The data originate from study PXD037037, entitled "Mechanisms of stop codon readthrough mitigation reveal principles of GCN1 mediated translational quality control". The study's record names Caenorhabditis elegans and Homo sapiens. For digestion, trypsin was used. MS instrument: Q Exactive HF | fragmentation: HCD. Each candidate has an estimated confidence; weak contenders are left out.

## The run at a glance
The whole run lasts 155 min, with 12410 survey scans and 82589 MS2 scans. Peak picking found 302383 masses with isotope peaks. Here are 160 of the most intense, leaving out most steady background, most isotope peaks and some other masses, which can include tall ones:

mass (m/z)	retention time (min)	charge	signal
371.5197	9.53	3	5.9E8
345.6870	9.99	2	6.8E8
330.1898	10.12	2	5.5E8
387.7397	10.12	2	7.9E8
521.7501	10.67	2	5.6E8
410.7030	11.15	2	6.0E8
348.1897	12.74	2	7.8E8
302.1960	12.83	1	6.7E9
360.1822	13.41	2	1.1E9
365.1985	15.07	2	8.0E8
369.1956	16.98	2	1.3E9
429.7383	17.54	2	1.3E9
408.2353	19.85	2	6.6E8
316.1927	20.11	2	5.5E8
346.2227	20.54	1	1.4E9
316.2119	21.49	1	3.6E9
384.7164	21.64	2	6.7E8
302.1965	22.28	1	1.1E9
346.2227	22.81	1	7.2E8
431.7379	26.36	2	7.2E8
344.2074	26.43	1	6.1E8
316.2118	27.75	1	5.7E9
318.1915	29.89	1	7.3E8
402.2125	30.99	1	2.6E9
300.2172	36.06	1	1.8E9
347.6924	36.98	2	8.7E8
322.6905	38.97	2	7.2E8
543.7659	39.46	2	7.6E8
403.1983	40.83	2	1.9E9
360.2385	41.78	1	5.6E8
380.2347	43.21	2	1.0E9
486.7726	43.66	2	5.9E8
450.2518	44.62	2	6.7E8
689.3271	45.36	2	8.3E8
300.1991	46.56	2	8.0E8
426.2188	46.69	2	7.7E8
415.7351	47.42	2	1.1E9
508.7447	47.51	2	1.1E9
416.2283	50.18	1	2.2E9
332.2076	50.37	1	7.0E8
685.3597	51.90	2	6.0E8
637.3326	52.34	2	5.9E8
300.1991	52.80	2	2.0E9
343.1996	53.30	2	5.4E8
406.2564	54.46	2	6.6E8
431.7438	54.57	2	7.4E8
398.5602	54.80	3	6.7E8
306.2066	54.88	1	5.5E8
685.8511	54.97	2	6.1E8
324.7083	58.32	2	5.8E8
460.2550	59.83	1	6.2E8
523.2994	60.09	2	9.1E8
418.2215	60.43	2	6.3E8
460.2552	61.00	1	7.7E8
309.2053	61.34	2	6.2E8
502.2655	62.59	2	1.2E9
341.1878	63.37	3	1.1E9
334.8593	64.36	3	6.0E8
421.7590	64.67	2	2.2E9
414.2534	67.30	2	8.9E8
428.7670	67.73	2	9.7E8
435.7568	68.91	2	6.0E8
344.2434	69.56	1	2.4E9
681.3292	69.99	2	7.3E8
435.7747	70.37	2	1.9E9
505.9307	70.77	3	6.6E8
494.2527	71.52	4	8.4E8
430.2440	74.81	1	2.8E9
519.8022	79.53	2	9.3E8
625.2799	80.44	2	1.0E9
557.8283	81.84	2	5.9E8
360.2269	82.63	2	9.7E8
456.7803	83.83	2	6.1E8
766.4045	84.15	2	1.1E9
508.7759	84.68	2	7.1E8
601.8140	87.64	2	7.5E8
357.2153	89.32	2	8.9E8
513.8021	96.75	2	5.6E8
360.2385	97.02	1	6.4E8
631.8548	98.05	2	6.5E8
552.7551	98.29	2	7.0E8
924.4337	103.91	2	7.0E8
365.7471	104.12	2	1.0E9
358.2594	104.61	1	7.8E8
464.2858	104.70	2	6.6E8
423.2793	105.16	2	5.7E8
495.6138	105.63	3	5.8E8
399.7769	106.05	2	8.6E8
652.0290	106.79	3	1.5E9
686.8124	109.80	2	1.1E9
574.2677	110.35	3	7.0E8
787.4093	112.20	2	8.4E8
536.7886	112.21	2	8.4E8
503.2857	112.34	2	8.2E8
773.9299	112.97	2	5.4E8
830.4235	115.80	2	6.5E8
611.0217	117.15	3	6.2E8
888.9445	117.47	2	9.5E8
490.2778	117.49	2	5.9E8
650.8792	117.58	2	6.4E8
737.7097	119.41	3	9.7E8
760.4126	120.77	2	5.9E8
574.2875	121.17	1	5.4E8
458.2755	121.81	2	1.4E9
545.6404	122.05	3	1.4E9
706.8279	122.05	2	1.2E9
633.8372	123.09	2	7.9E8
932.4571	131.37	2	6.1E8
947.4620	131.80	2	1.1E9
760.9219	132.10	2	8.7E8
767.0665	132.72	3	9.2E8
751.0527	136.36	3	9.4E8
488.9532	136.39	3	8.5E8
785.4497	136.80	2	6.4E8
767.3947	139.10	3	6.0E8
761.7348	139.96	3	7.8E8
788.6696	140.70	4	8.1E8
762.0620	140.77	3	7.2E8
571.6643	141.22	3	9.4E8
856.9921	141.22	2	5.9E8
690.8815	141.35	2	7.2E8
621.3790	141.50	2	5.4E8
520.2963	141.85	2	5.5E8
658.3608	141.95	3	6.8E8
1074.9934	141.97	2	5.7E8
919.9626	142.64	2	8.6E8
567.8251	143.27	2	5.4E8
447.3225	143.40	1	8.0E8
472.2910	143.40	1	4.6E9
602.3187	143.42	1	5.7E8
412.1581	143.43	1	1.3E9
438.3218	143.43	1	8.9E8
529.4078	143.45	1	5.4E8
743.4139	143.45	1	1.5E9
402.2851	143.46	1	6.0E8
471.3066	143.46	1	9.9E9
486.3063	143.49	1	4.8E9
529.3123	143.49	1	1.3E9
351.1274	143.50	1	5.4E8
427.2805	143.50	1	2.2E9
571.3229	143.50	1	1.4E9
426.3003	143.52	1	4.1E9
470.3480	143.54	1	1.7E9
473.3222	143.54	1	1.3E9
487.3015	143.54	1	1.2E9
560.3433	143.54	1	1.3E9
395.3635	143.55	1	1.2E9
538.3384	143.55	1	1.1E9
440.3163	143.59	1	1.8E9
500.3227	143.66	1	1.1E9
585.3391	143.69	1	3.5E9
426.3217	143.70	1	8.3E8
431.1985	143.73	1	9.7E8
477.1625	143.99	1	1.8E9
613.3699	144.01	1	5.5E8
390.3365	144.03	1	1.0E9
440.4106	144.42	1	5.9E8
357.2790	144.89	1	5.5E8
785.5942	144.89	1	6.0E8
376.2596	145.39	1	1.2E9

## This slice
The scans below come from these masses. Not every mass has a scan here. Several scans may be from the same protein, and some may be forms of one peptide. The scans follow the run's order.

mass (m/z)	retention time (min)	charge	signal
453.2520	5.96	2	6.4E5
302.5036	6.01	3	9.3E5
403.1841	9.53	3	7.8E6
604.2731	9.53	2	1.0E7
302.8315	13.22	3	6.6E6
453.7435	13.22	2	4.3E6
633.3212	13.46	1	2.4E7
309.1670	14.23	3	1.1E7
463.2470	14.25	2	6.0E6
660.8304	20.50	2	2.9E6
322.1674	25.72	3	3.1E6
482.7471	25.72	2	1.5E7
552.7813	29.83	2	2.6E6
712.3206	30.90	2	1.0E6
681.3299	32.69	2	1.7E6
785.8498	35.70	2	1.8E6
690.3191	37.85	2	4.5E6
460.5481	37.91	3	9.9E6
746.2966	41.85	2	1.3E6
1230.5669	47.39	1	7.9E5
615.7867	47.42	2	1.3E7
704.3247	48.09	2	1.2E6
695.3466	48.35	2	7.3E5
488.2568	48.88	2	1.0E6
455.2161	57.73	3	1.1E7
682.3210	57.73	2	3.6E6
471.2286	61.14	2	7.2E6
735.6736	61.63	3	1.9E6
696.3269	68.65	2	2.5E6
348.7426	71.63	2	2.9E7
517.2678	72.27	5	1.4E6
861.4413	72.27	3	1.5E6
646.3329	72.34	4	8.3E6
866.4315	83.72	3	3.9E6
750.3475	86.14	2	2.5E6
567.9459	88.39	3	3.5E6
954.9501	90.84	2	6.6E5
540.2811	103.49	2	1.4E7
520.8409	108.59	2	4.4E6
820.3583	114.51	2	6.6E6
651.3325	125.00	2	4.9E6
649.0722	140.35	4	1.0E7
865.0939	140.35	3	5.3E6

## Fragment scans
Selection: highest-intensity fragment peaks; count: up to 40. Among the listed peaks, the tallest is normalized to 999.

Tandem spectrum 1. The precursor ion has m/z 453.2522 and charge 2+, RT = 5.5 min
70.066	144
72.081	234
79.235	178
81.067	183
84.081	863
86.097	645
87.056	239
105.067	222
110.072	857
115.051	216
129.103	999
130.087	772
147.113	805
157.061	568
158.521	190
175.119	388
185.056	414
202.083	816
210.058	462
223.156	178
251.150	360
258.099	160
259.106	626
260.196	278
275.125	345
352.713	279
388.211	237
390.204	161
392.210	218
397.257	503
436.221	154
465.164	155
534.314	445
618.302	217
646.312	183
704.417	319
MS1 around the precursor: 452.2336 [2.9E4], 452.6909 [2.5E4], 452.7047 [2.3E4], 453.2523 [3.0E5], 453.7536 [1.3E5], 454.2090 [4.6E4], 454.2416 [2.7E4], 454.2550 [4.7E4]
First choice: SNGLHHLK
Assignment confidence: secure
Assignments: 84.081 (immonium K-NH3), 86.097 (immonium L/I), 87.056 (immonium N), 110.072 (immonium H), 129.103 (y1-H2O), 130.087 (y1-NH3), 147.113 (y1), 185.056 (b2-NH3), 202.083 (b2), 223.156 (int(LH-CO)), 251.150 (int(LH)), 259.106 (b3), 260.196 (y2), 275.125 (int(HH)), 352.713 (y6^2), 388.211 (int(LHH)), 397.257 (y3), 534.314 (y4), 646.312 (b6), 704.417 (y6)

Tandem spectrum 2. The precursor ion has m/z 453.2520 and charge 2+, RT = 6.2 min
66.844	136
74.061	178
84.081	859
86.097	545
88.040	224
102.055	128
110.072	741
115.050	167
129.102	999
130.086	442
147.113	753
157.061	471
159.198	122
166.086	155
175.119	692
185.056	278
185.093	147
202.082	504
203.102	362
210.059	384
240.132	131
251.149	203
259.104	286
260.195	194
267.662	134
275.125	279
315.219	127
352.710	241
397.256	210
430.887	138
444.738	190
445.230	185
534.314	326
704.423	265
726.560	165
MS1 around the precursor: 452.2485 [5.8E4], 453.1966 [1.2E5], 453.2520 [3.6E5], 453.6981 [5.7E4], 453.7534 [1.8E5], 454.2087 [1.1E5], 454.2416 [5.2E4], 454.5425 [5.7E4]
The same precursor as scan 1. The peaks in common include that scan's b2, b3, y1, y2, y3, y4, y6 and y6^2.
First choice: SNGLHHLK
Assignment confidence: secure
Assignments: 84.081 (immonium K-NH3), 86.097 (immonium L/I), 110.072 (immonium H), 129.102 (y1-H2O), 130.086 (y1-NH3), 147.113 (y1), 185.056 (b2-NH3), 202.082 (b2), 251.149 (int(LH)), 259.104 (b3), 260.195 (y2), 267.662 (y4^2), 275.125 (int(HH)), 352.710 (y6^2), 397.256 (y3), 444.738 (precursor-NH3^2), 445.230 (int(GLHH)), 534.314 (y4), 704.423 (y6)

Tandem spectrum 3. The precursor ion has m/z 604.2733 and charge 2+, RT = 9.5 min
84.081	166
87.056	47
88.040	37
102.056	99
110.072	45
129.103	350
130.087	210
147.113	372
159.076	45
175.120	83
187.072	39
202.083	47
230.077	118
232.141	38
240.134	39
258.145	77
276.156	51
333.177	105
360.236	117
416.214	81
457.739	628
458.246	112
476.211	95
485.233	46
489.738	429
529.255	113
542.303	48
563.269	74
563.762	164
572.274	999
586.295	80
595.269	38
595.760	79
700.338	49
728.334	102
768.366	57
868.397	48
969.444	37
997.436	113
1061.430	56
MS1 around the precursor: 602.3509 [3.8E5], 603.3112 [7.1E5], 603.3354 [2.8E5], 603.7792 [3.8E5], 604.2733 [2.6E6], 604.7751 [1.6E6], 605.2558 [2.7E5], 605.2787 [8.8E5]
First choice: NDVRNEM[Oxidation]GEK
Assignment confidence: secure
Assignments: 84.081 (immonium K-NH3), 87.056 (a1), 88.040 (immonium D), 102.056 (immonium E), 129.103 (y1-H2O), 130.087 (y1-NH3), 147.113 (y1), 202.083 (a2), 230.077 (b2), 258.145 (y2-H2O), 276.156 (y2), 333.177 (y3), 416.214 (y4-CH4SO), 457.739 (y8-CH4SO^2), 489.738 (y8^2), 572.274 (precursor-CH4SO^2), 595.269 (precursor-H2O^2), 595.760 (precursor-NH3^2), 700.338 (a6), 728.334 (b6), 868.397 (b8-CH4SO), 997.436 (b9-CH4SO), 1061.430 (b9)

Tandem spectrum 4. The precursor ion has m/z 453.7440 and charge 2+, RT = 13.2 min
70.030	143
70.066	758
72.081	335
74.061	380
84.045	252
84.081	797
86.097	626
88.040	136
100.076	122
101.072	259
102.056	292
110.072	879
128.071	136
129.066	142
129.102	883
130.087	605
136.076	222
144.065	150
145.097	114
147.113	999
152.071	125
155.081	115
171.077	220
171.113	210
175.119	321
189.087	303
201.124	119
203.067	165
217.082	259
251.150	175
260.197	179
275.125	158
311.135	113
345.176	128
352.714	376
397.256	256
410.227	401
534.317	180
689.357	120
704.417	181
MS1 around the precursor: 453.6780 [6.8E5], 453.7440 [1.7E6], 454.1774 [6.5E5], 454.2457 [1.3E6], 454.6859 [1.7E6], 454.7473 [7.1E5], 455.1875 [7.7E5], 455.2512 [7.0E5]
Compared with scan 1, the neutral mass is about 0.98 Da heavier. Shared peaks include that scan's y1, y2, y3, y4, y6 and y6^2. Moved by the same mass: scan 1's b2 to 203.067.
First choice: SN[Deamidated]GLHHLK
Assignment confidence: secure
Assignments: 84.081 (immonium K-NH3), 86.097 (immonium L/I), 110.072 (immonium H), 129.102 (y1-H2O), 130.087 (y1-NH3), 147.113 (y1), 203.067 (b2), 260.197 (y2), 352.714 (y6^2), 397.256 (y3), 410.227 (y7^2), 534.317 (y4), 704.417 (y6)

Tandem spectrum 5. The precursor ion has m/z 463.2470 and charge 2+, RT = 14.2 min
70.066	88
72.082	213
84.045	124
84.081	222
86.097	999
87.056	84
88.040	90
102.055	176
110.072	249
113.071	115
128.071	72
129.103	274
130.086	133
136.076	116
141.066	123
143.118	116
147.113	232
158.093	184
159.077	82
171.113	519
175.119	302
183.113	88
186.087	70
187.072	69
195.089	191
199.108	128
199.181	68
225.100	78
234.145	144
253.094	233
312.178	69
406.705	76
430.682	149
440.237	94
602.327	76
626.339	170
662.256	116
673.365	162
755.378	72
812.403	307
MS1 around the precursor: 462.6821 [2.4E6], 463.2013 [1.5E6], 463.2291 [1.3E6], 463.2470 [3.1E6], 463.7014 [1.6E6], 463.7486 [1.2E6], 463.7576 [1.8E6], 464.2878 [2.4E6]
First choice: IGESVQHR
Assignment confidence: secure
Assignments: 72.082 (immonium V), 84.045 (immonium E-H2O), 86.097 (immonium L/I), 102.055 (immonium E), 110.072 (immonium H), 143.118 (a2), 158.093 (y1-NH3), 159.077 (int(GE-CO)), 171.113 (b2), 175.119 (y1), 187.072 (int(GE)), 312.178 (y2), 406.705 (y7^2), 440.237 (y3), 626.339 (y5), 755.378 (y6), 812.403 (y7)

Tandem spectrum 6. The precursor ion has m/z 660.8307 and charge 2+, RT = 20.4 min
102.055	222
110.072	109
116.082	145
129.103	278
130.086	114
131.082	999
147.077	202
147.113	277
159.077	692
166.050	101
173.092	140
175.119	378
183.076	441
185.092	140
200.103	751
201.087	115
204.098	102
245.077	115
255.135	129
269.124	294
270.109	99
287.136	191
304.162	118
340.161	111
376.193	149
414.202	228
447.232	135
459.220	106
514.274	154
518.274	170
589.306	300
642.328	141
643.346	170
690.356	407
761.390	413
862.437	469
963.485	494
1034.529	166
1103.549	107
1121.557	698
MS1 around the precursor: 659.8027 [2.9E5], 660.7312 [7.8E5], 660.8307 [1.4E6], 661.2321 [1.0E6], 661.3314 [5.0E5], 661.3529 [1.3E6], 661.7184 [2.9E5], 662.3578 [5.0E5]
First choice: AQSATTATAAAGGSR
Assignment confidence: secure
Assignments: 131.082 (int(SA-CO)), 159.077 (int(SA)), 173.092 (int(AT)), 175.119 (y1), 183.076 (b2-NH3), 200.103 (b2), 269.124 (b3-H2O), 270.109 (b3-NH3), 287.136 (b3), 340.161 (b4-H2O), 376.193 (y4), 447.232 (y5), 459.220 (b5), 518.274 (y6), 589.306 (y7), 690.356 (y8), 761.390 (y9), 862.437 (y10), 963.485 (y11), 1034.529 (y12), 1103.549 (y13-H2O), 1121.557 (y13)

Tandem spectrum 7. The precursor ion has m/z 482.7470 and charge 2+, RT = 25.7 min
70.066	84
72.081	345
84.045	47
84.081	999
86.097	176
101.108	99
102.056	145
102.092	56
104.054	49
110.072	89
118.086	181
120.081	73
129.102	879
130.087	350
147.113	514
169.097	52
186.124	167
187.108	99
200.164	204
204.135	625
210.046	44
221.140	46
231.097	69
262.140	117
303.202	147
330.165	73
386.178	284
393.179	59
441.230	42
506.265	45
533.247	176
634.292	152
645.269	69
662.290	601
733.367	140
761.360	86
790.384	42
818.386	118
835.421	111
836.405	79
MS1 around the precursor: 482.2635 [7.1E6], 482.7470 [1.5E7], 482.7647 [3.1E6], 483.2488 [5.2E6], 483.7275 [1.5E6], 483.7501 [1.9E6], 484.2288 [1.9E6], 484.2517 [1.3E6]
First choice: RNDFEVGK
Assignment confidence: secure
Assignments: 72.081 (immonium V), 84.045 (immonium E-H2O), 84.081 (immonium K-NH3), 101.108 (immonium K), 102.056 (immonium E), 120.081 (immonium F), 129.102 (y1-H2O), 130.087 (y1-NH3), 147.113 (y1), 186.124 (y2-H2O), 187.108 (y2-NH3), 204.135 (y2), 303.202 (y3), 386.178 (b3), 533.247 (b4), 634.292 (a5), 645.269 (b5-NH3), 662.290 (b5), 733.367 (a6), 761.360 (b6), 790.384 (a7), 818.386 (b7)

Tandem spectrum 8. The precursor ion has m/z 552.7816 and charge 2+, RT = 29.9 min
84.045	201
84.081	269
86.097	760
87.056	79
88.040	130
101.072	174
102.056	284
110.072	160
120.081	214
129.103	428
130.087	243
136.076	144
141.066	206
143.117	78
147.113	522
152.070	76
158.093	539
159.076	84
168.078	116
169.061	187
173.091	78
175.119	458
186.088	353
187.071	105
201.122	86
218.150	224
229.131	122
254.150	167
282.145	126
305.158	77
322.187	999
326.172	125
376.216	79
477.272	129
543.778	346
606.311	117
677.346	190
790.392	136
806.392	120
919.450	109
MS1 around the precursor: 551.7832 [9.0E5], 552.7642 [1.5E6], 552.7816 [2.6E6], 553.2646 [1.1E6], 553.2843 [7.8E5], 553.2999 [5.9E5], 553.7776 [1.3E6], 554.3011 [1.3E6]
First choice: QGIEAETSAAK
Assignment confidence: secure
Assignments: 84.045 (immonium E-H2O), 84.081 (immonium K-NH3), 86.097 (immonium L/I), 101.072 (a1), 102.056 (immonium E), 129.103 (y1-H2O), 130.087 (y1-NH3), 141.066 (int(SA-H2O)), 147.113 (y1), 158.093 (a2), 159.076 (int(SA)), 168.078 (b2-H2O), 169.061 (b2-NH3), 186.088 (b2), 201.122 (y2-NH3), 218.150 (y2), 282.145 (b3-NH3), 376.216 (y4), 477.272 (y5), 543.778 (precursor-H2O^2), 606.311 (y6), 677.346 (y7), 806.392 (y8)

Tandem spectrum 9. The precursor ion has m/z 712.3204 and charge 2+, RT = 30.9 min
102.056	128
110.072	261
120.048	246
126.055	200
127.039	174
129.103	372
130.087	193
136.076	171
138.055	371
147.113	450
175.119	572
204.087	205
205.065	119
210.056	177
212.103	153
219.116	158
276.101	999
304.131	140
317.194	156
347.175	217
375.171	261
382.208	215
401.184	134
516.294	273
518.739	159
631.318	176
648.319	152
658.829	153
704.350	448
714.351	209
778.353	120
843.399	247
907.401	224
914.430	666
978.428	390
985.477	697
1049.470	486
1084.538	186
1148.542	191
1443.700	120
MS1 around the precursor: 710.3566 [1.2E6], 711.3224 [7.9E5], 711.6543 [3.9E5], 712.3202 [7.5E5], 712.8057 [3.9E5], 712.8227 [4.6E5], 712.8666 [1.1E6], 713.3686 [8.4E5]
First choice: AGM[Oxidation]VAAEM[Oxidation]DAQAAR
Assignment confidence: secure
Assignments: 102.056 (immonium E), 175.119 (y1), 212.103 (b3-CH4SO), 276.101 (b3), 304.131 (int(GM[Oxidation]V)), 317.194 (y3), 347.175 (a4), 375.171 (b4), 382.208 (b5-CH4SO), 516.294 (y5), 631.318 (y6), 714.351 (y7-CH4SO), 778.353 (y7), 843.399 (y8-CH4SO), 907.401 (y8), 914.430 (y9-CH4SO), 978.428 (y9), 985.477 (y10-CH4SO), 1049.470 (y10), 1084.538 (y11-CH4SO), 1148.542 (y11)

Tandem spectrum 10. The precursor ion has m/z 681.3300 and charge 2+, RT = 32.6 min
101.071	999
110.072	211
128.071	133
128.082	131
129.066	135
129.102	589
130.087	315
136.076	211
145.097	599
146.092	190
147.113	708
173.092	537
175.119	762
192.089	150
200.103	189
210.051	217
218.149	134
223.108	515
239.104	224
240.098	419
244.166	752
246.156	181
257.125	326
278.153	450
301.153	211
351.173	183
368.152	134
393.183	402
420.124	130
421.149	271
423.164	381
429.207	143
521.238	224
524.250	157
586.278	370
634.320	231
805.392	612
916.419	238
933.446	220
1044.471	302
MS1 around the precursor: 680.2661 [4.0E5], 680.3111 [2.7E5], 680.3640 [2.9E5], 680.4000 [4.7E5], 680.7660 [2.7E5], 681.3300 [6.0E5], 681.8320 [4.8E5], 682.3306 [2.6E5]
First choice: TAQQQGNLQDMK
Assignment confidence: secure
Assignments: 101.071 (immonium Q), 129.102 (y1-H2O), 130.087 (y1-NH3), 145.097 (a2), 147.113 (y1), 173.092 (b2), 200.103 (int(AQ)), 257.125 (int(QQ)), 278.153 (y2), 301.153 (b3), 393.183 (y3), 429.207 (b4), 521.238 (y4), 586.278 (y10-H2O^2), 634.320 (y5), 805.392 (y7), 916.419 (y8-NH3), 933.446 (y8), 1044.471 (y9-NH3)

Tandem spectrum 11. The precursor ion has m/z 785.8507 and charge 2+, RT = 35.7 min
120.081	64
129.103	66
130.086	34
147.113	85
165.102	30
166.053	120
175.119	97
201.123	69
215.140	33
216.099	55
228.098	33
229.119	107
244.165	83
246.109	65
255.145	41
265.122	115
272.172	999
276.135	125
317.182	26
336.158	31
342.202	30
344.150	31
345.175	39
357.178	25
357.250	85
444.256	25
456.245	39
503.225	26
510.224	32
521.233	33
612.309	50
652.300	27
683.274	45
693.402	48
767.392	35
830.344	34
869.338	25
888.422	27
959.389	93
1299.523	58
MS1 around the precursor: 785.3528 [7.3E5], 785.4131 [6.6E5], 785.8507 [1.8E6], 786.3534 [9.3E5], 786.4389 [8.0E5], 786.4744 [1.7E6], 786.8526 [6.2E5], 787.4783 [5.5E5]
First choice: TNQSHDFEPGADPR
Assignment confidence: secure
Assignments: 120.081 (immonium F), 175.119 (y1), 216.099 (b2), 255.145 (y2-NH3), 272.172 (y2), 612.309 (y6), 683.274 (b6), 830.344 (b7), 888.422 (y8), 959.389 (b8), 1299.523 (b12)

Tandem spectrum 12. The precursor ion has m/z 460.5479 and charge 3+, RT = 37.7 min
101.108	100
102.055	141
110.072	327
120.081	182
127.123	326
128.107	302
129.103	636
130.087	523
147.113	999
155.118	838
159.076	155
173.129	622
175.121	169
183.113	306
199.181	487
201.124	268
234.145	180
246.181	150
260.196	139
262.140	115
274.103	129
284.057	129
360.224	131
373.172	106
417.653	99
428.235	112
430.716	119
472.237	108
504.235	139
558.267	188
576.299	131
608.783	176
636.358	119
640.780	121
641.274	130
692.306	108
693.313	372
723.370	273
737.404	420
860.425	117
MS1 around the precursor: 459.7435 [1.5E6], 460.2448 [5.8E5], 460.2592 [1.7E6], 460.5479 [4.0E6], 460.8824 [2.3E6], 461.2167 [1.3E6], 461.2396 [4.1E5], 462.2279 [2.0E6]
First choice: VTGDM[Oxidation]HFTDNVK
Assignment confidence: secure
Assignments: 101.108 (immonium K), 110.072 (immonium H), 120.081 (immonium F), 129.103 (y1-H2O), 130.087 (y1-NH3), 147.113 (y1), 159.076 (int(TG)), 173.129 (a2), 183.113 (b2-H2O), 201.124 (b2), 246.181 (y2), 274.103 (int(TGD)), 360.224 (y3), 373.172 (b4), 430.716 (y7^2), 472.237 (y8-CH4SO^2), 504.235 (y8^2), 576.299 (y5), 608.783 (y11-CH4SO^2), 640.780 (y11^2), 723.370 (y6), 860.425 (y7)

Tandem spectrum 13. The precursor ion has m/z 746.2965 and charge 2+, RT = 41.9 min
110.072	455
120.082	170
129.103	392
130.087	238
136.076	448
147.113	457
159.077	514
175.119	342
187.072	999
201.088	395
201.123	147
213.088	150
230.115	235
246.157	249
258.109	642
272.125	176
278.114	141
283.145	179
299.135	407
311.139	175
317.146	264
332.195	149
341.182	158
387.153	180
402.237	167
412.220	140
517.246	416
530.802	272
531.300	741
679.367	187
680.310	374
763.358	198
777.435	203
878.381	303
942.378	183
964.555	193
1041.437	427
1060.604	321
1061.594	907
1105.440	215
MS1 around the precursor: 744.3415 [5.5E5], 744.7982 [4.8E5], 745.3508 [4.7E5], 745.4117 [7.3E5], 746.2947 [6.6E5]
First choice: DAAEYDM[Oxidation]YGNNGR
Assignment confidence: secure
Assignments: 136.076 (immonium Y), 159.077 (a2), 175.119 (y1), 187.072 (b2), 230.115 (a3), 258.109 (b3), 272.125 (int(AAE)), 387.153 (b4), 517.246 (y5), 680.310 (y6), 878.381 (y8-CH4SO), 942.378 (y8), 1041.437 (y9-CH4SO), 1105.440 (y9)

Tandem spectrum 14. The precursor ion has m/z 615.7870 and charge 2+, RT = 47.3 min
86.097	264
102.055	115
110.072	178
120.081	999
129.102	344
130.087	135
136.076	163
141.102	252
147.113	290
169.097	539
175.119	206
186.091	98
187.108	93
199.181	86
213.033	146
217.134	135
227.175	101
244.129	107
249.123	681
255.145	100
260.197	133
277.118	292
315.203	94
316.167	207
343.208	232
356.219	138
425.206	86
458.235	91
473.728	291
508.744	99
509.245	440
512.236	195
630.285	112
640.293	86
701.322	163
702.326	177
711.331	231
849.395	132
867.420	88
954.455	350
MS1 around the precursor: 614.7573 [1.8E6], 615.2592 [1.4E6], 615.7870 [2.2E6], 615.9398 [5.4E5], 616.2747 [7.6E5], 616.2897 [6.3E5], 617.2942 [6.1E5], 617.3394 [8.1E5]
First choice: FESGVAQSYDK
Assignment confidence: secure
Assignments: 102.055 (immonium E), 120.081 (immonium F), 129.102 (y1-H2O), 130.087 (y1-NH3), 136.076 (immonium Y), 147.113 (y1), 244.129 (y2-H2O), 249.123 (a2), 277.118 (b2), 425.206 (y3), 512.236 (y4), 640.293 (y5), 701.322 (b7-H2O), 711.331 (y6), 867.420 (y8), 954.455 (y9)

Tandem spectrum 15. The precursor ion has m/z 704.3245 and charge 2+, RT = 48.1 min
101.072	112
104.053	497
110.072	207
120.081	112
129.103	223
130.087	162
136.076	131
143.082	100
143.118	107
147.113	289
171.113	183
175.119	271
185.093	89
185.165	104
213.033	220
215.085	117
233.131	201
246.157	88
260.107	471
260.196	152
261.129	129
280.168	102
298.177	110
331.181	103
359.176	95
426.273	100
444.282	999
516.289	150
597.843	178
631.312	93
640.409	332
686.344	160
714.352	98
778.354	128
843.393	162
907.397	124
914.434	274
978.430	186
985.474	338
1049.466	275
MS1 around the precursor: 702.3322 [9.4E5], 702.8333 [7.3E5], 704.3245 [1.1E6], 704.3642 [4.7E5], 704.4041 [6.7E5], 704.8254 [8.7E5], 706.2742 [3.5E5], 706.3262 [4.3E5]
Compared with scan 9, this peptide measures about 15.99 Da lighter. Shared peaks include that scan's y1, y5, y6, y7, y8, y9 and y10. Shifted by that mass: scan 9's b3 to 260.107, b4 to 359.176.
First choice: AGMVAAEM[Oxidation]DAQAAR
Assignment confidence: secure
Assignments: 101.072 (a2), 104.053 (immonium M), 175.119 (y1), 246.157 (y2), 260.107 (b3), 331.181 (a4), 359.176 (b4), 516.289 (y5), 631.312 (y6), 714.352 (y7-CH4SO), 778.354 (y7), 843.393 (y8-CH4SO), 907.397 (y8), 914.434 (y9-CH4SO), 978.430 (y9), 985.474 (y10-CH4SO), 1049.466 (y10)

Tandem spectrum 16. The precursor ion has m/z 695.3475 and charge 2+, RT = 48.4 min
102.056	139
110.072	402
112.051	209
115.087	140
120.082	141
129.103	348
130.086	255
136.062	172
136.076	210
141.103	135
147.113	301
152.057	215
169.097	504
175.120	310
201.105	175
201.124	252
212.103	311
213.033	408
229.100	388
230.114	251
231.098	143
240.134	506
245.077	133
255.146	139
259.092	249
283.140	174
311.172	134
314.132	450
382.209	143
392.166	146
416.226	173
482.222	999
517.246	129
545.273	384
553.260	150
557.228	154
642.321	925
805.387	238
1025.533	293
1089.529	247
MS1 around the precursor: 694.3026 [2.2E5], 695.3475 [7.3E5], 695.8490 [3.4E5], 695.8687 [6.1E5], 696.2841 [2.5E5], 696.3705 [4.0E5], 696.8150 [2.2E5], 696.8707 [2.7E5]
First choice: AGTAPAM[Oxidation]VDVQTGR
Assignment confidence: uncertain
Assignments: 175.120 (y1), 212.103 (b3-H2O), 230.114 (b3), 283.140 (b4-H2O), 545.273 (y10^2), 1025.533 (y10-CH4SO), 1089.529 (y10)

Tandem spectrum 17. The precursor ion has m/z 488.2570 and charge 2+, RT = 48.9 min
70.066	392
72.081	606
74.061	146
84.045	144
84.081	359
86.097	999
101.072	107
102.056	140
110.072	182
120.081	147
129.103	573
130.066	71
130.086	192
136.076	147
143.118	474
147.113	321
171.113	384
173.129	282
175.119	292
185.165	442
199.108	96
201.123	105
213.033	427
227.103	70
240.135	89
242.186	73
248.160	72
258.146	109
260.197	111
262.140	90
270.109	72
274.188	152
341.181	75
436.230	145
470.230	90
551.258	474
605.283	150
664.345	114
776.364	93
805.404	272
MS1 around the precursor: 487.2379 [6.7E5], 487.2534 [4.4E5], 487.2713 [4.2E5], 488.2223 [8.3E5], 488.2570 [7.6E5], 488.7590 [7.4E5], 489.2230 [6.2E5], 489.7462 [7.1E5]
First choice: AVSINC[Carbamidomethyl]VGR
Assignment confidence: probable
Assignments: 72.081 (immonium V), 86.097 (immonium L/I), 143.118 (a2), 171.113 (b2), 175.119 (y1), 240.135 (b3-H2O), 258.146 (b3), 605.283 (y5), 805.404 (y7)

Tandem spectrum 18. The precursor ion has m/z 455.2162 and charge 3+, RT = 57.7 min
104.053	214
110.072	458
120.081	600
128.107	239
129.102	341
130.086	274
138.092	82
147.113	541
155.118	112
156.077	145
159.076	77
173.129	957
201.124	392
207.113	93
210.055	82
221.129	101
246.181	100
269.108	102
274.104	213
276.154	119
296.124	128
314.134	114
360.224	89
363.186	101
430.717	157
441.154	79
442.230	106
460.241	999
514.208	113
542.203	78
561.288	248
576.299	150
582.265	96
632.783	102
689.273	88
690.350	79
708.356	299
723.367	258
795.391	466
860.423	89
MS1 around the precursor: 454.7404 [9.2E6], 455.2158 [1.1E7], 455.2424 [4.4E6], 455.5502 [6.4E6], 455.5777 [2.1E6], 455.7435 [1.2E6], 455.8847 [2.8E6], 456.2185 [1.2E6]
Relative to scan 12, this peptide measures about 16.00 Da lighter. The peaks in common include scan 12's b2, y1, y2, y3, y5, y6, y7 and y7^2. Moved by the same mass, divided by the ion's charge: that scan's y11^2 to 632.783.
First choice: VTGDMHFTDNVK
Assignment confidence: secure
Assignments: 104.053 (immonium M), 110.072 (immonium H), 120.081 (immonium F), 129.102 (y1-H2O), 130.086 (y1-NH3), 147.113 (y1), 159.076 (int(TG)), 173.129 (a2), 201.124 (b2), 246.181 (y2), 269.108 (int(MH)), 274.104 (int(TGD)), 360.224 (y3), 430.717 (y7^2), 441.154 (int(GDMH)), 576.299 (y5), 582.265 (y10^2), 632.783 (y11^2), 723.367 (y6), 860.423 (y7)

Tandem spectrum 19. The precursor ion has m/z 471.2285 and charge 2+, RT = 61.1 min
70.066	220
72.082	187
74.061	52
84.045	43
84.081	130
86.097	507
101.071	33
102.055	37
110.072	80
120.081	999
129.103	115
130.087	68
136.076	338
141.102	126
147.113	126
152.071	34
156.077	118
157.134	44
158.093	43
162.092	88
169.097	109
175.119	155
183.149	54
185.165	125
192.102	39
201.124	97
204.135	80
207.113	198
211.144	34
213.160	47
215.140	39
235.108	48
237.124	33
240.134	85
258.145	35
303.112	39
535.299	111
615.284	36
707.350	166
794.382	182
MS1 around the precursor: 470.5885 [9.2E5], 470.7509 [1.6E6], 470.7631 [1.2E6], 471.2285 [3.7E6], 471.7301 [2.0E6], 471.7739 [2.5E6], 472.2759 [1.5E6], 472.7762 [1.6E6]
First choice: FSGDNFVR
Assignment confidence: secure
Assignments: 72.082 (immonium V), 120.081 (immonium F), 158.093 (y1-NH3), 175.119 (y1), 207.113 (a2), 235.108 (b2), 535.299 (y4), 707.350 (y6), 794.382 (y7)

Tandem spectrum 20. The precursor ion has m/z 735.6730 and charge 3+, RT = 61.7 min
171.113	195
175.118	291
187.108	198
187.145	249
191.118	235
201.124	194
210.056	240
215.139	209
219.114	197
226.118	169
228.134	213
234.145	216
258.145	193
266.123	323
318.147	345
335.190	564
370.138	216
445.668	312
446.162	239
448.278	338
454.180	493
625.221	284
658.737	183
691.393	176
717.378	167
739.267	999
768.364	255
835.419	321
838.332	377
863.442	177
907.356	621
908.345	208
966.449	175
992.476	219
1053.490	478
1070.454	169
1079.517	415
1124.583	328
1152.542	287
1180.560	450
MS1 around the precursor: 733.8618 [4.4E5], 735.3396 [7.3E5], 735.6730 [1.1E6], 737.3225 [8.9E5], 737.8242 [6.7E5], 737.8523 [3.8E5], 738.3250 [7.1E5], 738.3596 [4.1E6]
First choice: HQEDDNVSVTSENDSVITSK picked at isotope +1
Assignment confidence: secure
Assignments: 187.108 (int(VS)), 187.145 (int(IT-CO)), 201.124 (int(VT)), 215.139 (int(IT)), 234.145 (y2), 266.123 (b2), 335.190 (y3), 370.138 (b6^2), 448.278 (y4), 454.180 (b8-H2O^2), 625.221 (b5), 739.267 (b6), 838.332 (b7), 863.442 (y8), 907.356 (b8-H2O), 908.345 (b8-NH3), 992.476 (y9), 1079.517 (y10), 1180.560 (y11)

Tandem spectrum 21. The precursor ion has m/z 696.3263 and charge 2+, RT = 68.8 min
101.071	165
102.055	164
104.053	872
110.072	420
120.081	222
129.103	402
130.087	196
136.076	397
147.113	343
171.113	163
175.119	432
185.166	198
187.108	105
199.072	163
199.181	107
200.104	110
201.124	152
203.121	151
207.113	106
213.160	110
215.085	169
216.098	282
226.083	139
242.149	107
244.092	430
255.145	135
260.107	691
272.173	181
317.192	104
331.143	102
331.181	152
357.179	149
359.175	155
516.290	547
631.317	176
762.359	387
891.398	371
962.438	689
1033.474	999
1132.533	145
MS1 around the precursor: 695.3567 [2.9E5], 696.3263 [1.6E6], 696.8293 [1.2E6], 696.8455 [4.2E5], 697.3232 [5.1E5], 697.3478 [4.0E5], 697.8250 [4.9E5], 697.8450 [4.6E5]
Relative to scan 15, this peptide measures about 16.00 Da lighter. The peaks in common include that scan's b3, b4, y1, y5 and y6. Moved by the same mass: that scan's y7 to 762.359, y8 to 891.398, y9 to 962.438, y10 to 1033.474.
First choice: AGMVAAEMDAQAAR
Assignment confidence: secure
Assignments: 101.071 (a2), 102.055 (immonium E), 104.053 (immonium M), 171.113 (int(VA)), 175.119 (y1), 200.104 (int(AQ)), 242.149 (int(VAA)), 260.107 (b3), 317.192 (y3), 331.181 (a4), 359.175 (b4), 516.290 (y5), 631.317 (y6), 762.359 (y7), 891.398 (y8), 962.438 (y9), 1033.474 (y10), 1132.533 (y11)

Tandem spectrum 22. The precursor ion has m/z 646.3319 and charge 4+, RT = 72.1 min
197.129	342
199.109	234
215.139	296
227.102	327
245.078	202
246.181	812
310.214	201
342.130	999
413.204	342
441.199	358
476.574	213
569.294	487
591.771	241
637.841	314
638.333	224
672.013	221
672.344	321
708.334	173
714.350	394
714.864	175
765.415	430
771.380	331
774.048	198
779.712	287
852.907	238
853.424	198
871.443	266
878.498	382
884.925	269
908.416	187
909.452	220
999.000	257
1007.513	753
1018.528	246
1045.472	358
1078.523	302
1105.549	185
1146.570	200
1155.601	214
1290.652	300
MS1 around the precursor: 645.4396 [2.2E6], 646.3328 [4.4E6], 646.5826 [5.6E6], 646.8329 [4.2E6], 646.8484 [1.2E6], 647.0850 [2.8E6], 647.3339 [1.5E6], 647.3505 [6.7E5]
First choice: KPEDVPVLYNHGGAYNERPAEVK
Assignment confidence: probable
Assignments: 197.129 (int(VP)), 227.102 (b4-NH3^2), 245.078 (int(ED)), 246.181 (y2), 310.214 (int(PVL)), 342.130 (int(PED)), 441.199 (int(PEDV)), 476.574 (y13^3), 569.294 (b5), 637.841 (b11-H2O^2), 638.333 (b11-NH3^2), 672.013 (y18^3), 672.344 (y18^3+i), 714.350 (y13^2), 765.415 (b7), 771.380 (y14^2), 779.712 (b21^3), 852.907 (y15^2), 878.498 (b8), 909.452 (y16^2), 999.000 (y18-NH3^2), 1007.513 (y18^2), 1105.549 (y9), 1155.601 (b10), 1290.652 (y12)

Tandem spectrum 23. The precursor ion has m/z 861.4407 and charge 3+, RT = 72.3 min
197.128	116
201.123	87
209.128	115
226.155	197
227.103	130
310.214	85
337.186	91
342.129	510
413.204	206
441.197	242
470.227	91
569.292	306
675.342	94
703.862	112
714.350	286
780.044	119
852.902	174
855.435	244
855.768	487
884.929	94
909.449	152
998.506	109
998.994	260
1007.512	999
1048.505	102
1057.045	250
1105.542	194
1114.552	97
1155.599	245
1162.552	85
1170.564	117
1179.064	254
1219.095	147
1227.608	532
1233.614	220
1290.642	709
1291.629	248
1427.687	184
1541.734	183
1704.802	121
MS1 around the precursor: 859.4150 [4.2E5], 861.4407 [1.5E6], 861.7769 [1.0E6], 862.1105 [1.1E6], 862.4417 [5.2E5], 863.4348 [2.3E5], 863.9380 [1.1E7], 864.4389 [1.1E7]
Same neutral mass as scan 22, at another charge and at about the same time. Recurring here: scan 22's b5, b10, y12, y13^2, y15^2, y16^2 and y18^2.
First choice: KPEDVPVLYNHGGAYNERPAEVK
Assignment confidence: secure
Assignments: 197.128 (int(VP)), 209.128 (b2-NH3), 226.155 (b2), 227.103 (b4-NH3^2), 310.214 (int(PVL)), 337.186 (b3-H2O), 342.129 (int(PED)), 441.197 (int(PEDV)), 470.227 (b4), 569.292 (b5), 675.342 (b12^2), 703.862 (b13^2), 714.350 (y13^2), 852.902 (y15^2), 855.435 (precursor-H2O^3), 855.768 (precursor-NH3^3), 909.449 (y16^2), 998.506 (y18-H2O^2), 998.994 (y18-NH3^2), 1007.512 (y18^2), 1057.045 (y19^2), 1105.542 (y20-H2O^2), 1114.552 (y20^2), 1155.599 (b10), 1170.564 (y21-NH3^2), 1179.064 (y21^2), 1219.095 (y22-NH3^2), 1227.608 (y22^2), 1233.614 (y11), 1290.642 (y12), 1427.687 (y13), 1541.734 (y14), 1704.802 (y15)

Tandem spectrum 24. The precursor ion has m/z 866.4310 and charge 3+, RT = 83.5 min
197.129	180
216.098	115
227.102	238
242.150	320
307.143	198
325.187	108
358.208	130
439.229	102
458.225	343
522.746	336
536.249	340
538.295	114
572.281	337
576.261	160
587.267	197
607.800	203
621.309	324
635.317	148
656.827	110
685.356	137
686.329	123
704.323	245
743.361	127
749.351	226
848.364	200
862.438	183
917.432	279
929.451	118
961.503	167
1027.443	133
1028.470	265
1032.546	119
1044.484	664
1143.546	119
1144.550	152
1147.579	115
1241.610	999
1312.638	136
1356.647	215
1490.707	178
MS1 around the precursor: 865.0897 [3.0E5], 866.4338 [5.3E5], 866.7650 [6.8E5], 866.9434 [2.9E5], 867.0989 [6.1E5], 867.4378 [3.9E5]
First choice: KEEAPSTSVDVAAAPVQNVQNDAEK
Assignment confidence: secure
Assignments: 197.129 (int(PV)), 242.150 (int(VAA)), 325.187 (int(PVQ)), 439.229 (int(PVQN)), 458.225 (b4), 522.746 (b10^2), 538.295 (int(PVQNV)), 572.281 (b11^2), 576.261 (y5), 587.267 (int(PSTSVD)), 607.800 (b12^2), 621.309 (y11^2), 656.827 (y12^2), 704.323 (y6), 743.361 (b7), 917.432 (y8), 929.451 (b9), 1027.443 (b10-NH3), 1028.470 (y9-NH3), 1044.484 (b10), 1143.546 (b11), 1144.550 (y10), 1241.610 (y11), 1312.638 (y12), 1356.647 (b14)

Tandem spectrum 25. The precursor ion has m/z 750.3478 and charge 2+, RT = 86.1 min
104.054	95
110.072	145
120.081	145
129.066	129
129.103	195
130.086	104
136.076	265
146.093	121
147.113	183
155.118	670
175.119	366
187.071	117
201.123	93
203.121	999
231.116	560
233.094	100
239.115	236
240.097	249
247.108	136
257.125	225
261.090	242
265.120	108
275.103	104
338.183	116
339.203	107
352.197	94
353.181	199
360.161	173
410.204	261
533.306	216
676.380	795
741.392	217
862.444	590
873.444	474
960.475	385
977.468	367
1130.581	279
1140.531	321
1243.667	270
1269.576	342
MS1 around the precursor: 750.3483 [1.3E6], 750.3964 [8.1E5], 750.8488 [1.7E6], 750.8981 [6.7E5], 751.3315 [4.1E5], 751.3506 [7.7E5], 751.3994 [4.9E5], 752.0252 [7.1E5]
First choice: VMEYDGEPIQYR
Assignment confidence: secure
Assignments: 104.054 (immonium M), 136.076 (immonium Y), 175.119 (y1), 187.071 (int(GE)), 203.121 (a2), 231.116 (b2), 233.094 (int(ME-CO)), 261.090 (int(ME)), 338.183 (y2), 339.203 (int(PIQ)), 360.161 (b3), 676.380 (y5), 862.444 (y7), 977.468 (y8), 1140.531 (y9), 1269.576 (y10)

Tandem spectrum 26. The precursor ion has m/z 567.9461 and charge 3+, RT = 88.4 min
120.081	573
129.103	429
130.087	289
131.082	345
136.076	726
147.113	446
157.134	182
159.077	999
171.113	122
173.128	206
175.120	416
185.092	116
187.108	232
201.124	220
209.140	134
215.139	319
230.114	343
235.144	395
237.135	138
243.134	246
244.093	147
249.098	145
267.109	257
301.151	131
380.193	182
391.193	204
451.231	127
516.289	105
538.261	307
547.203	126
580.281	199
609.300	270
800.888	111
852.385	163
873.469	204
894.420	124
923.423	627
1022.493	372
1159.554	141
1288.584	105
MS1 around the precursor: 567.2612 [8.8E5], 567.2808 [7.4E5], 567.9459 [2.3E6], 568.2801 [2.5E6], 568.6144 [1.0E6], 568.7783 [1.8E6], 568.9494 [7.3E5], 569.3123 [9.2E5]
First choice: TGAAIEHVANEAFSER
Assignment confidence: secure
Assignments: 120.081 (immonium F), 131.082 (a2), 159.077 (b2), 171.113 (int(VA)), 175.120 (y1), 209.140 (int(HV-CO)), 215.139 (int(IE-CO)), 230.114 (b3), 237.135 (int(HV)), 243.134 (int(IE)), 244.093 (int(NE)), 249.098 (int(EH-H2O)), 267.109 (int(EH)), 301.151 (b4), 380.193 (int(IEH)), 391.193 (y3), 451.231 (int(AIEH)), 538.261 (y4), 580.281 (y10^2), 609.300 (y5), 800.888 (y15^2), 852.385 (y7), 923.423 (y8), 1022.493 (y9), 1159.554 (y10), 1288.584 (y11)

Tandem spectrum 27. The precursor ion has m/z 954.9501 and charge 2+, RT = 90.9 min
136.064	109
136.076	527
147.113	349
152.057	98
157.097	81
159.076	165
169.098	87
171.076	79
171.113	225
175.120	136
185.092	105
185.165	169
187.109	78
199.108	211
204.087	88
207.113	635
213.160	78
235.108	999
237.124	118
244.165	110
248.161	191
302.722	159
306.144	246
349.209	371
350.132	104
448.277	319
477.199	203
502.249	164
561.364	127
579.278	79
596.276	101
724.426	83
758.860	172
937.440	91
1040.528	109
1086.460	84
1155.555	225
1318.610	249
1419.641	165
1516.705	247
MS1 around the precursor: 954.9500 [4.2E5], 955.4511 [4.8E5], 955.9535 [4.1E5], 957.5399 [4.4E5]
First choice: AYASPTYDSDNYIVTTK
Assignment confidence: secure
Assignments: 136.076 (immonium Y), 147.113 (y1), 157.097 (int(SP-CO)), 159.076 (int(AS)), 171.113 (int(PT-CO)), 185.092 (int(SP)), 185.165 (int(IV-CO)), 199.108 (int(PT)), 207.113 (a2), 213.160 (int(IV)), 235.108 (b2), 248.161 (y2), 306.144 (b3), 349.209 (y3), 448.277 (y4), 477.199 (int(PTYD)), 561.364 (y5), 724.426 (y6), 758.860 (y13^2), 1040.528 (y9), 1155.555 (y10), 1318.610 (y11), 1516.705 (y13)

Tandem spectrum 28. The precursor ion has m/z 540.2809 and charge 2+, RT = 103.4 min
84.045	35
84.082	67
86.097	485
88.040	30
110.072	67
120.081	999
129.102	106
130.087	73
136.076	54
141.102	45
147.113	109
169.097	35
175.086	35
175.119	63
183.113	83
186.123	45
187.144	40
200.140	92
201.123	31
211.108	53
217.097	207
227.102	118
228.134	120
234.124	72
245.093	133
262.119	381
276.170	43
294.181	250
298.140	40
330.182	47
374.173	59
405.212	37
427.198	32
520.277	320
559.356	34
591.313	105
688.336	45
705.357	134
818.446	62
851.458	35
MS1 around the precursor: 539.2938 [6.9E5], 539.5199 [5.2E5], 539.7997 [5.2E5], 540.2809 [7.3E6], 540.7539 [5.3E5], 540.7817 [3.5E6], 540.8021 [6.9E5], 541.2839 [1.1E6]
First choice: FNINAPEFK
Assignment confidence: secure
Assignments: 84.045 (immonium E-H2O), 84.082 (immonium K-NH3), 86.097 (immonium L/I), 120.081 (immonium F), 129.102 (y1-H2O), 130.087 (y1-NH3), 141.102 (int(AP-CO)), 147.113 (y1), 169.097 (int(AP)), 200.140 (int(NI-CO)), 227.102 (int(PE)), 228.134 (int(NI)), 234.124 (a2), 245.093 (b2-NH3), 262.119 (b2), 276.170 (y2-H2O), 294.181 (y2), 298.140 (int(APE)), 374.173 (int(PEF)), 405.212 (y3-H2O), 520.277 (y4), 591.313 (y5), 688.336 (y6-NH3), 705.357 (y6), 818.446 (y7)

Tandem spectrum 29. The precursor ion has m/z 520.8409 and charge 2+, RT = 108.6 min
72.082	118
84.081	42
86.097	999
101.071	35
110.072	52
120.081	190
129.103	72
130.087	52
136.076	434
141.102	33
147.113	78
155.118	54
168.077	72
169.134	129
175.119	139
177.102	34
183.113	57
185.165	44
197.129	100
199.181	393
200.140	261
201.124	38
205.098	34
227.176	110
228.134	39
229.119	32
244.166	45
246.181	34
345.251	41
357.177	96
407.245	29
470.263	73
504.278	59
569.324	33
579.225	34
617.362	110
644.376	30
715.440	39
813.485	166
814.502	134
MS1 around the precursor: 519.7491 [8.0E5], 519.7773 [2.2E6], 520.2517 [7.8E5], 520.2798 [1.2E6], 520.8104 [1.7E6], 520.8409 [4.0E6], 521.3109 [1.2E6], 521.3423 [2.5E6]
First choice: LIVEQIVVK
Assignment confidence: favoured
Assignments: 72.082 (immonium V), 84.081 (immonium K-NH3), 86.097 (immonium L/I), 101.071 (immonium Q), 129.103 (y1-H2O), 130.087 (y1-NH3), 147.113 (y1), 199.181 (a2), 201.124 (int(VE-CO)), 227.176 (b2), 229.119 (int(VE)), 246.181 (y2), 345.251 (y3), 357.177 (int(VEQ)), 470.263 (int(IVEQ)), 715.440 (y6), 814.502 (y7)

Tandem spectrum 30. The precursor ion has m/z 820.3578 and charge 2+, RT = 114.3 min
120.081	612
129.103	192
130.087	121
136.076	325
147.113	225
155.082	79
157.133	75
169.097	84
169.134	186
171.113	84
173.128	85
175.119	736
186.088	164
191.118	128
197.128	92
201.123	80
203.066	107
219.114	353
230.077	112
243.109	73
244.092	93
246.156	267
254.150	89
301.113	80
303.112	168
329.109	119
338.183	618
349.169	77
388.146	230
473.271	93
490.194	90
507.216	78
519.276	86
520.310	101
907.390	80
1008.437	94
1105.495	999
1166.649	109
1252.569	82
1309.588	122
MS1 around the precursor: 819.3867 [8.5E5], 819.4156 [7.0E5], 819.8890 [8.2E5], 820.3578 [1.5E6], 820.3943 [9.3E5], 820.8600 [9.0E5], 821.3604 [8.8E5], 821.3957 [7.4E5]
First choice: SDQGFPTSGYFDYR
Assignment confidence: secure
Assignments: 120.081 (immonium F), 136.076 (immonium Y), 175.119 (y1), 186.088 (int(QG)), 203.066 (b2), 244.092 (int(DQ)), 301.113 (int(DQG)), 338.183 (y2), 388.146 (b4), 907.390 (y7), 1008.437 (y8), 1105.495 (y9), 1252.569 (y10), 1309.588 (y11)

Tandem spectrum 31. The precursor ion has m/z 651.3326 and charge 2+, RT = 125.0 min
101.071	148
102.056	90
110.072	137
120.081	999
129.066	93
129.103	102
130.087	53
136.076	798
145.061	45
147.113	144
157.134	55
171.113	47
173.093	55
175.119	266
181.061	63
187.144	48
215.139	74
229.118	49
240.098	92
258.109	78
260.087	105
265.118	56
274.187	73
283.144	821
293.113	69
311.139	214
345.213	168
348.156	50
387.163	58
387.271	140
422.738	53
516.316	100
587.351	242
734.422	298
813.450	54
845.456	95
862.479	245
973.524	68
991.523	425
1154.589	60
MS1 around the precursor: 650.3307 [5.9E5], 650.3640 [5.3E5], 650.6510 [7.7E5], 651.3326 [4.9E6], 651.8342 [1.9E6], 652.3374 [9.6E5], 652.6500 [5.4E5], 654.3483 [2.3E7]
First choice: FYEQFAEIVR
Assignment confidence: secure
Assignments: 101.071 (immonium Q), 102.056 (immonium E), 120.081 (immonium F), 136.076 (immonium Y), 175.119 (y1), 240.098 (int(EQ-H2O)), 258.109 (int(EQ)), 265.118 (int(YE-CO)), 274.187 (y2), 283.144 (a2), 293.113 (int(YE)), 311.139 (b2), 348.156 (int(FAE)), 387.271 (y3), 422.738 (y7-H2O^2), 516.316 (y4), 587.351 (y5), 734.422 (y6), 845.456 (y7-NH3), 862.479 (y7), 991.523 (y8), 1154.589 (y9)

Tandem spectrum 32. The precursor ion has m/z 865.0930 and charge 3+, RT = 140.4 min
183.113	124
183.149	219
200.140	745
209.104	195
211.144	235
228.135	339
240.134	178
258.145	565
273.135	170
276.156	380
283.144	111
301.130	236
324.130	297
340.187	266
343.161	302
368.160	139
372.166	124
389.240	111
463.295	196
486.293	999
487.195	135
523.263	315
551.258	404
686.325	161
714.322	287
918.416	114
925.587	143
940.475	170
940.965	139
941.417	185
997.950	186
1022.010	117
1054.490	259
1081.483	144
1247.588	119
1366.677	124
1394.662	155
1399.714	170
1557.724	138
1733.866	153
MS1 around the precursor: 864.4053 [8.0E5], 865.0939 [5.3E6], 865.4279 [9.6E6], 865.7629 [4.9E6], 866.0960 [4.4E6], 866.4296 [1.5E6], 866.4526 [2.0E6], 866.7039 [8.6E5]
First choice: NIDAHYFGYLDDEDGRLIPLEK
Assignment confidence: secure
Assignments: 183.149 (int(IP-CO)), 200.140 (a2), 209.104 (int(AH)), 211.144 (int(IP)), 228.135 (b2), 258.145 (y2-H2O), 273.135 (int(HY-CO)), 276.156 (y2), 301.130 (int(HY)), 324.130 (int(DAH)), 340.187 (int(PLE)), 343.161 (b3), 368.160 (int(YFG)), 372.166 (int(AHY)), 389.240 (y3), 463.295 (y8^2), 486.293 (y4), 487.195 (int(DAHY)), 523.263 (a5), 551.258 (b5), 686.325 (a6), 714.322 (b6), 918.416 (b8), 925.587 (y8), 940.475 (y16^2), 941.417 (b16^2), 997.950 (b17^2), 1022.010 (y17^2), 1054.490 (b18^2), 1081.483 (b9), 1399.714 (y12)

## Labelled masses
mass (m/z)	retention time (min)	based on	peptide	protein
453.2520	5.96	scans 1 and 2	SNGLHHLK	C39D10.7
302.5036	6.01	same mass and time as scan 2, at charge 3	SNGLHHLK	C39D10.7
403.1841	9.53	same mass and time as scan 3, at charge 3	NDVRNEM[Oxidation]GEK	nars-1
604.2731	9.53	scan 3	NDVRNEM[Oxidation]GEK	nars-1
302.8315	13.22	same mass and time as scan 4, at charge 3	SN[Deamidated]GLHHLK	C39D10.7
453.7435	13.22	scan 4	SN[Deamidated]GLHHLK	C39D10.7
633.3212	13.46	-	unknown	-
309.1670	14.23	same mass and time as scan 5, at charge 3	IGESVQHR	nars-1
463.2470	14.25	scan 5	IGESVQHR	nars-1
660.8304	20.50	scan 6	AQSATTATAAAGGSR	atx-2
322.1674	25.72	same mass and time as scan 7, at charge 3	RNDFEVGK	mup-4
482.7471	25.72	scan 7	RNDFEVGK	mup-4
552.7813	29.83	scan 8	QGIEAETSAAK	sluh-7
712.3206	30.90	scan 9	AGM[Oxidation]VAAEM[Oxidation]DAQAAR	syx-7
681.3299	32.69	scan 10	TAQQQGNLQDMK	syx-7
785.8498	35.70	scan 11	TNQSHDFEPGADPR	mup-4
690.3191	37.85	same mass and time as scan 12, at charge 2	VTGDM[Oxidation]HFTDNVK	C39D10.7
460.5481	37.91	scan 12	VTGDM[Oxidation]HFTDNVK	C39D10.7
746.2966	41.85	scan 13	DAAEYDM[Oxidation]YGNNGR	syx-7
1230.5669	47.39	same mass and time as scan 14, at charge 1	FESGVAQSYDK	mup-4
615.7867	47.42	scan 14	FESGVAQSYDK	mup-4
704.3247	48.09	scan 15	AGMVAAEM[Oxidation]DAQAAR	syx-7
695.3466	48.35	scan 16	AGTAPAM[Oxidation]VDVQTGR (uncertain)	sluh-7, if the peptide is right
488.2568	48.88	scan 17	AVSINC[Carbamidomethyl]VGR	C39D10.7
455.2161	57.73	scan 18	VTGDMHFTDNVK	C39D10.7
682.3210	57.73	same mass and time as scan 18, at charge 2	VTGDMHFTDNVK	C39D10.7
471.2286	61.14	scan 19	FSGDNFVR	sluh-7
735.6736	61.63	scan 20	HQEDDNVSVTSENDSVITSK picked at isotope +1	atx-2
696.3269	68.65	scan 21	AGMVAAEMDAQAAR	syx-7
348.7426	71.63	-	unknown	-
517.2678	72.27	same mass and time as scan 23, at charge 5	KPEDVPVLYNHGGAYNERPAEVK	C39D10.7
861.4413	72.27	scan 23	KPEDVPVLYNHGGAYNERPAEVK	C39D10.7
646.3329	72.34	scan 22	KPEDVPVLYNHGGAYNERPAEVK	C39D10.7
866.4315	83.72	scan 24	KEEAPSTSVDVAAAPVQNVQNDAEK	atx-2
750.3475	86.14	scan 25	VMEYDGEPIQYR	mup-4
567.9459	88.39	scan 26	TGAAIEHVANEAFSER	mup-4
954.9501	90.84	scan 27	AYASPTYDSDNYIVTTK	C39D10.7
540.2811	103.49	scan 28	FNINAPEFK	atx-2
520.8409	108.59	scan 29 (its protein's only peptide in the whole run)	LIVEQIVVK (uncertain)	Vitelline membrane outer layer protein 1 (G5EBG1), if the peptide is right (rests on one peptide)
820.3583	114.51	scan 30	SDQGFPTSGYFDYR	atx-2
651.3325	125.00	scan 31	FYEQFAEIVR	mup-4
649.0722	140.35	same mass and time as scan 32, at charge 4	NIDAHYFGYLDDEDGRLIPLEK	isy-1
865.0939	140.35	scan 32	NIDAHYFGYLDDEDGRLIPLEK	isy-1

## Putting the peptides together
- Scans 1, 2, 4, 12, 17, 18, 22, 23 and 27: 5 peptides of Chitin-binding type-2 domain-containing protein (C39D10.7, Q18529). These scans cover residues 93-101, 162-178, 191-202, 392-414 and 1014-1021 of its 1171 residues.
- Scans 3 and 5: 2 peptides of Asparagine--tRNA ligase, cytoplasmic (nars-1, Q19722). These scans cover residues 113-120 and 400-409 of its 545 residues.
- Scans 6, 20, 24, 28 and 30: 5 peptides of Ataxin-2 homolog (atx-2, G5ED29). These scans cover residues 363-377, 442-486, 492-500 and 883-896 of its 959 residues.
- Scans 7, 11, 14, 25, 26 and 31: 6 peptides of Transmembrane matrix receptor MUP-4 (mup-4, Q21281). These scans cover residues 517-532, 1332-1343, 1419-1428, 1534-1544, 1603-1610 and 2069-2082 of its 2104 residues.
- Scans 8 and 19: 2 peptides of Pre-mRNA-splicing factor SLU7 (sluh-7, Q21278). These scans cover residues 285-292 and 435-445 of its 647 residues. Scan 16 may belong here too.
- Scans 9, 10, 13, 15 and 21: 3 peptides of t-SNARE coiled-coil homology domain-containing protein (syx-7, O62236). These scans cover residues 112-138 and 146-157 of its 248 residues.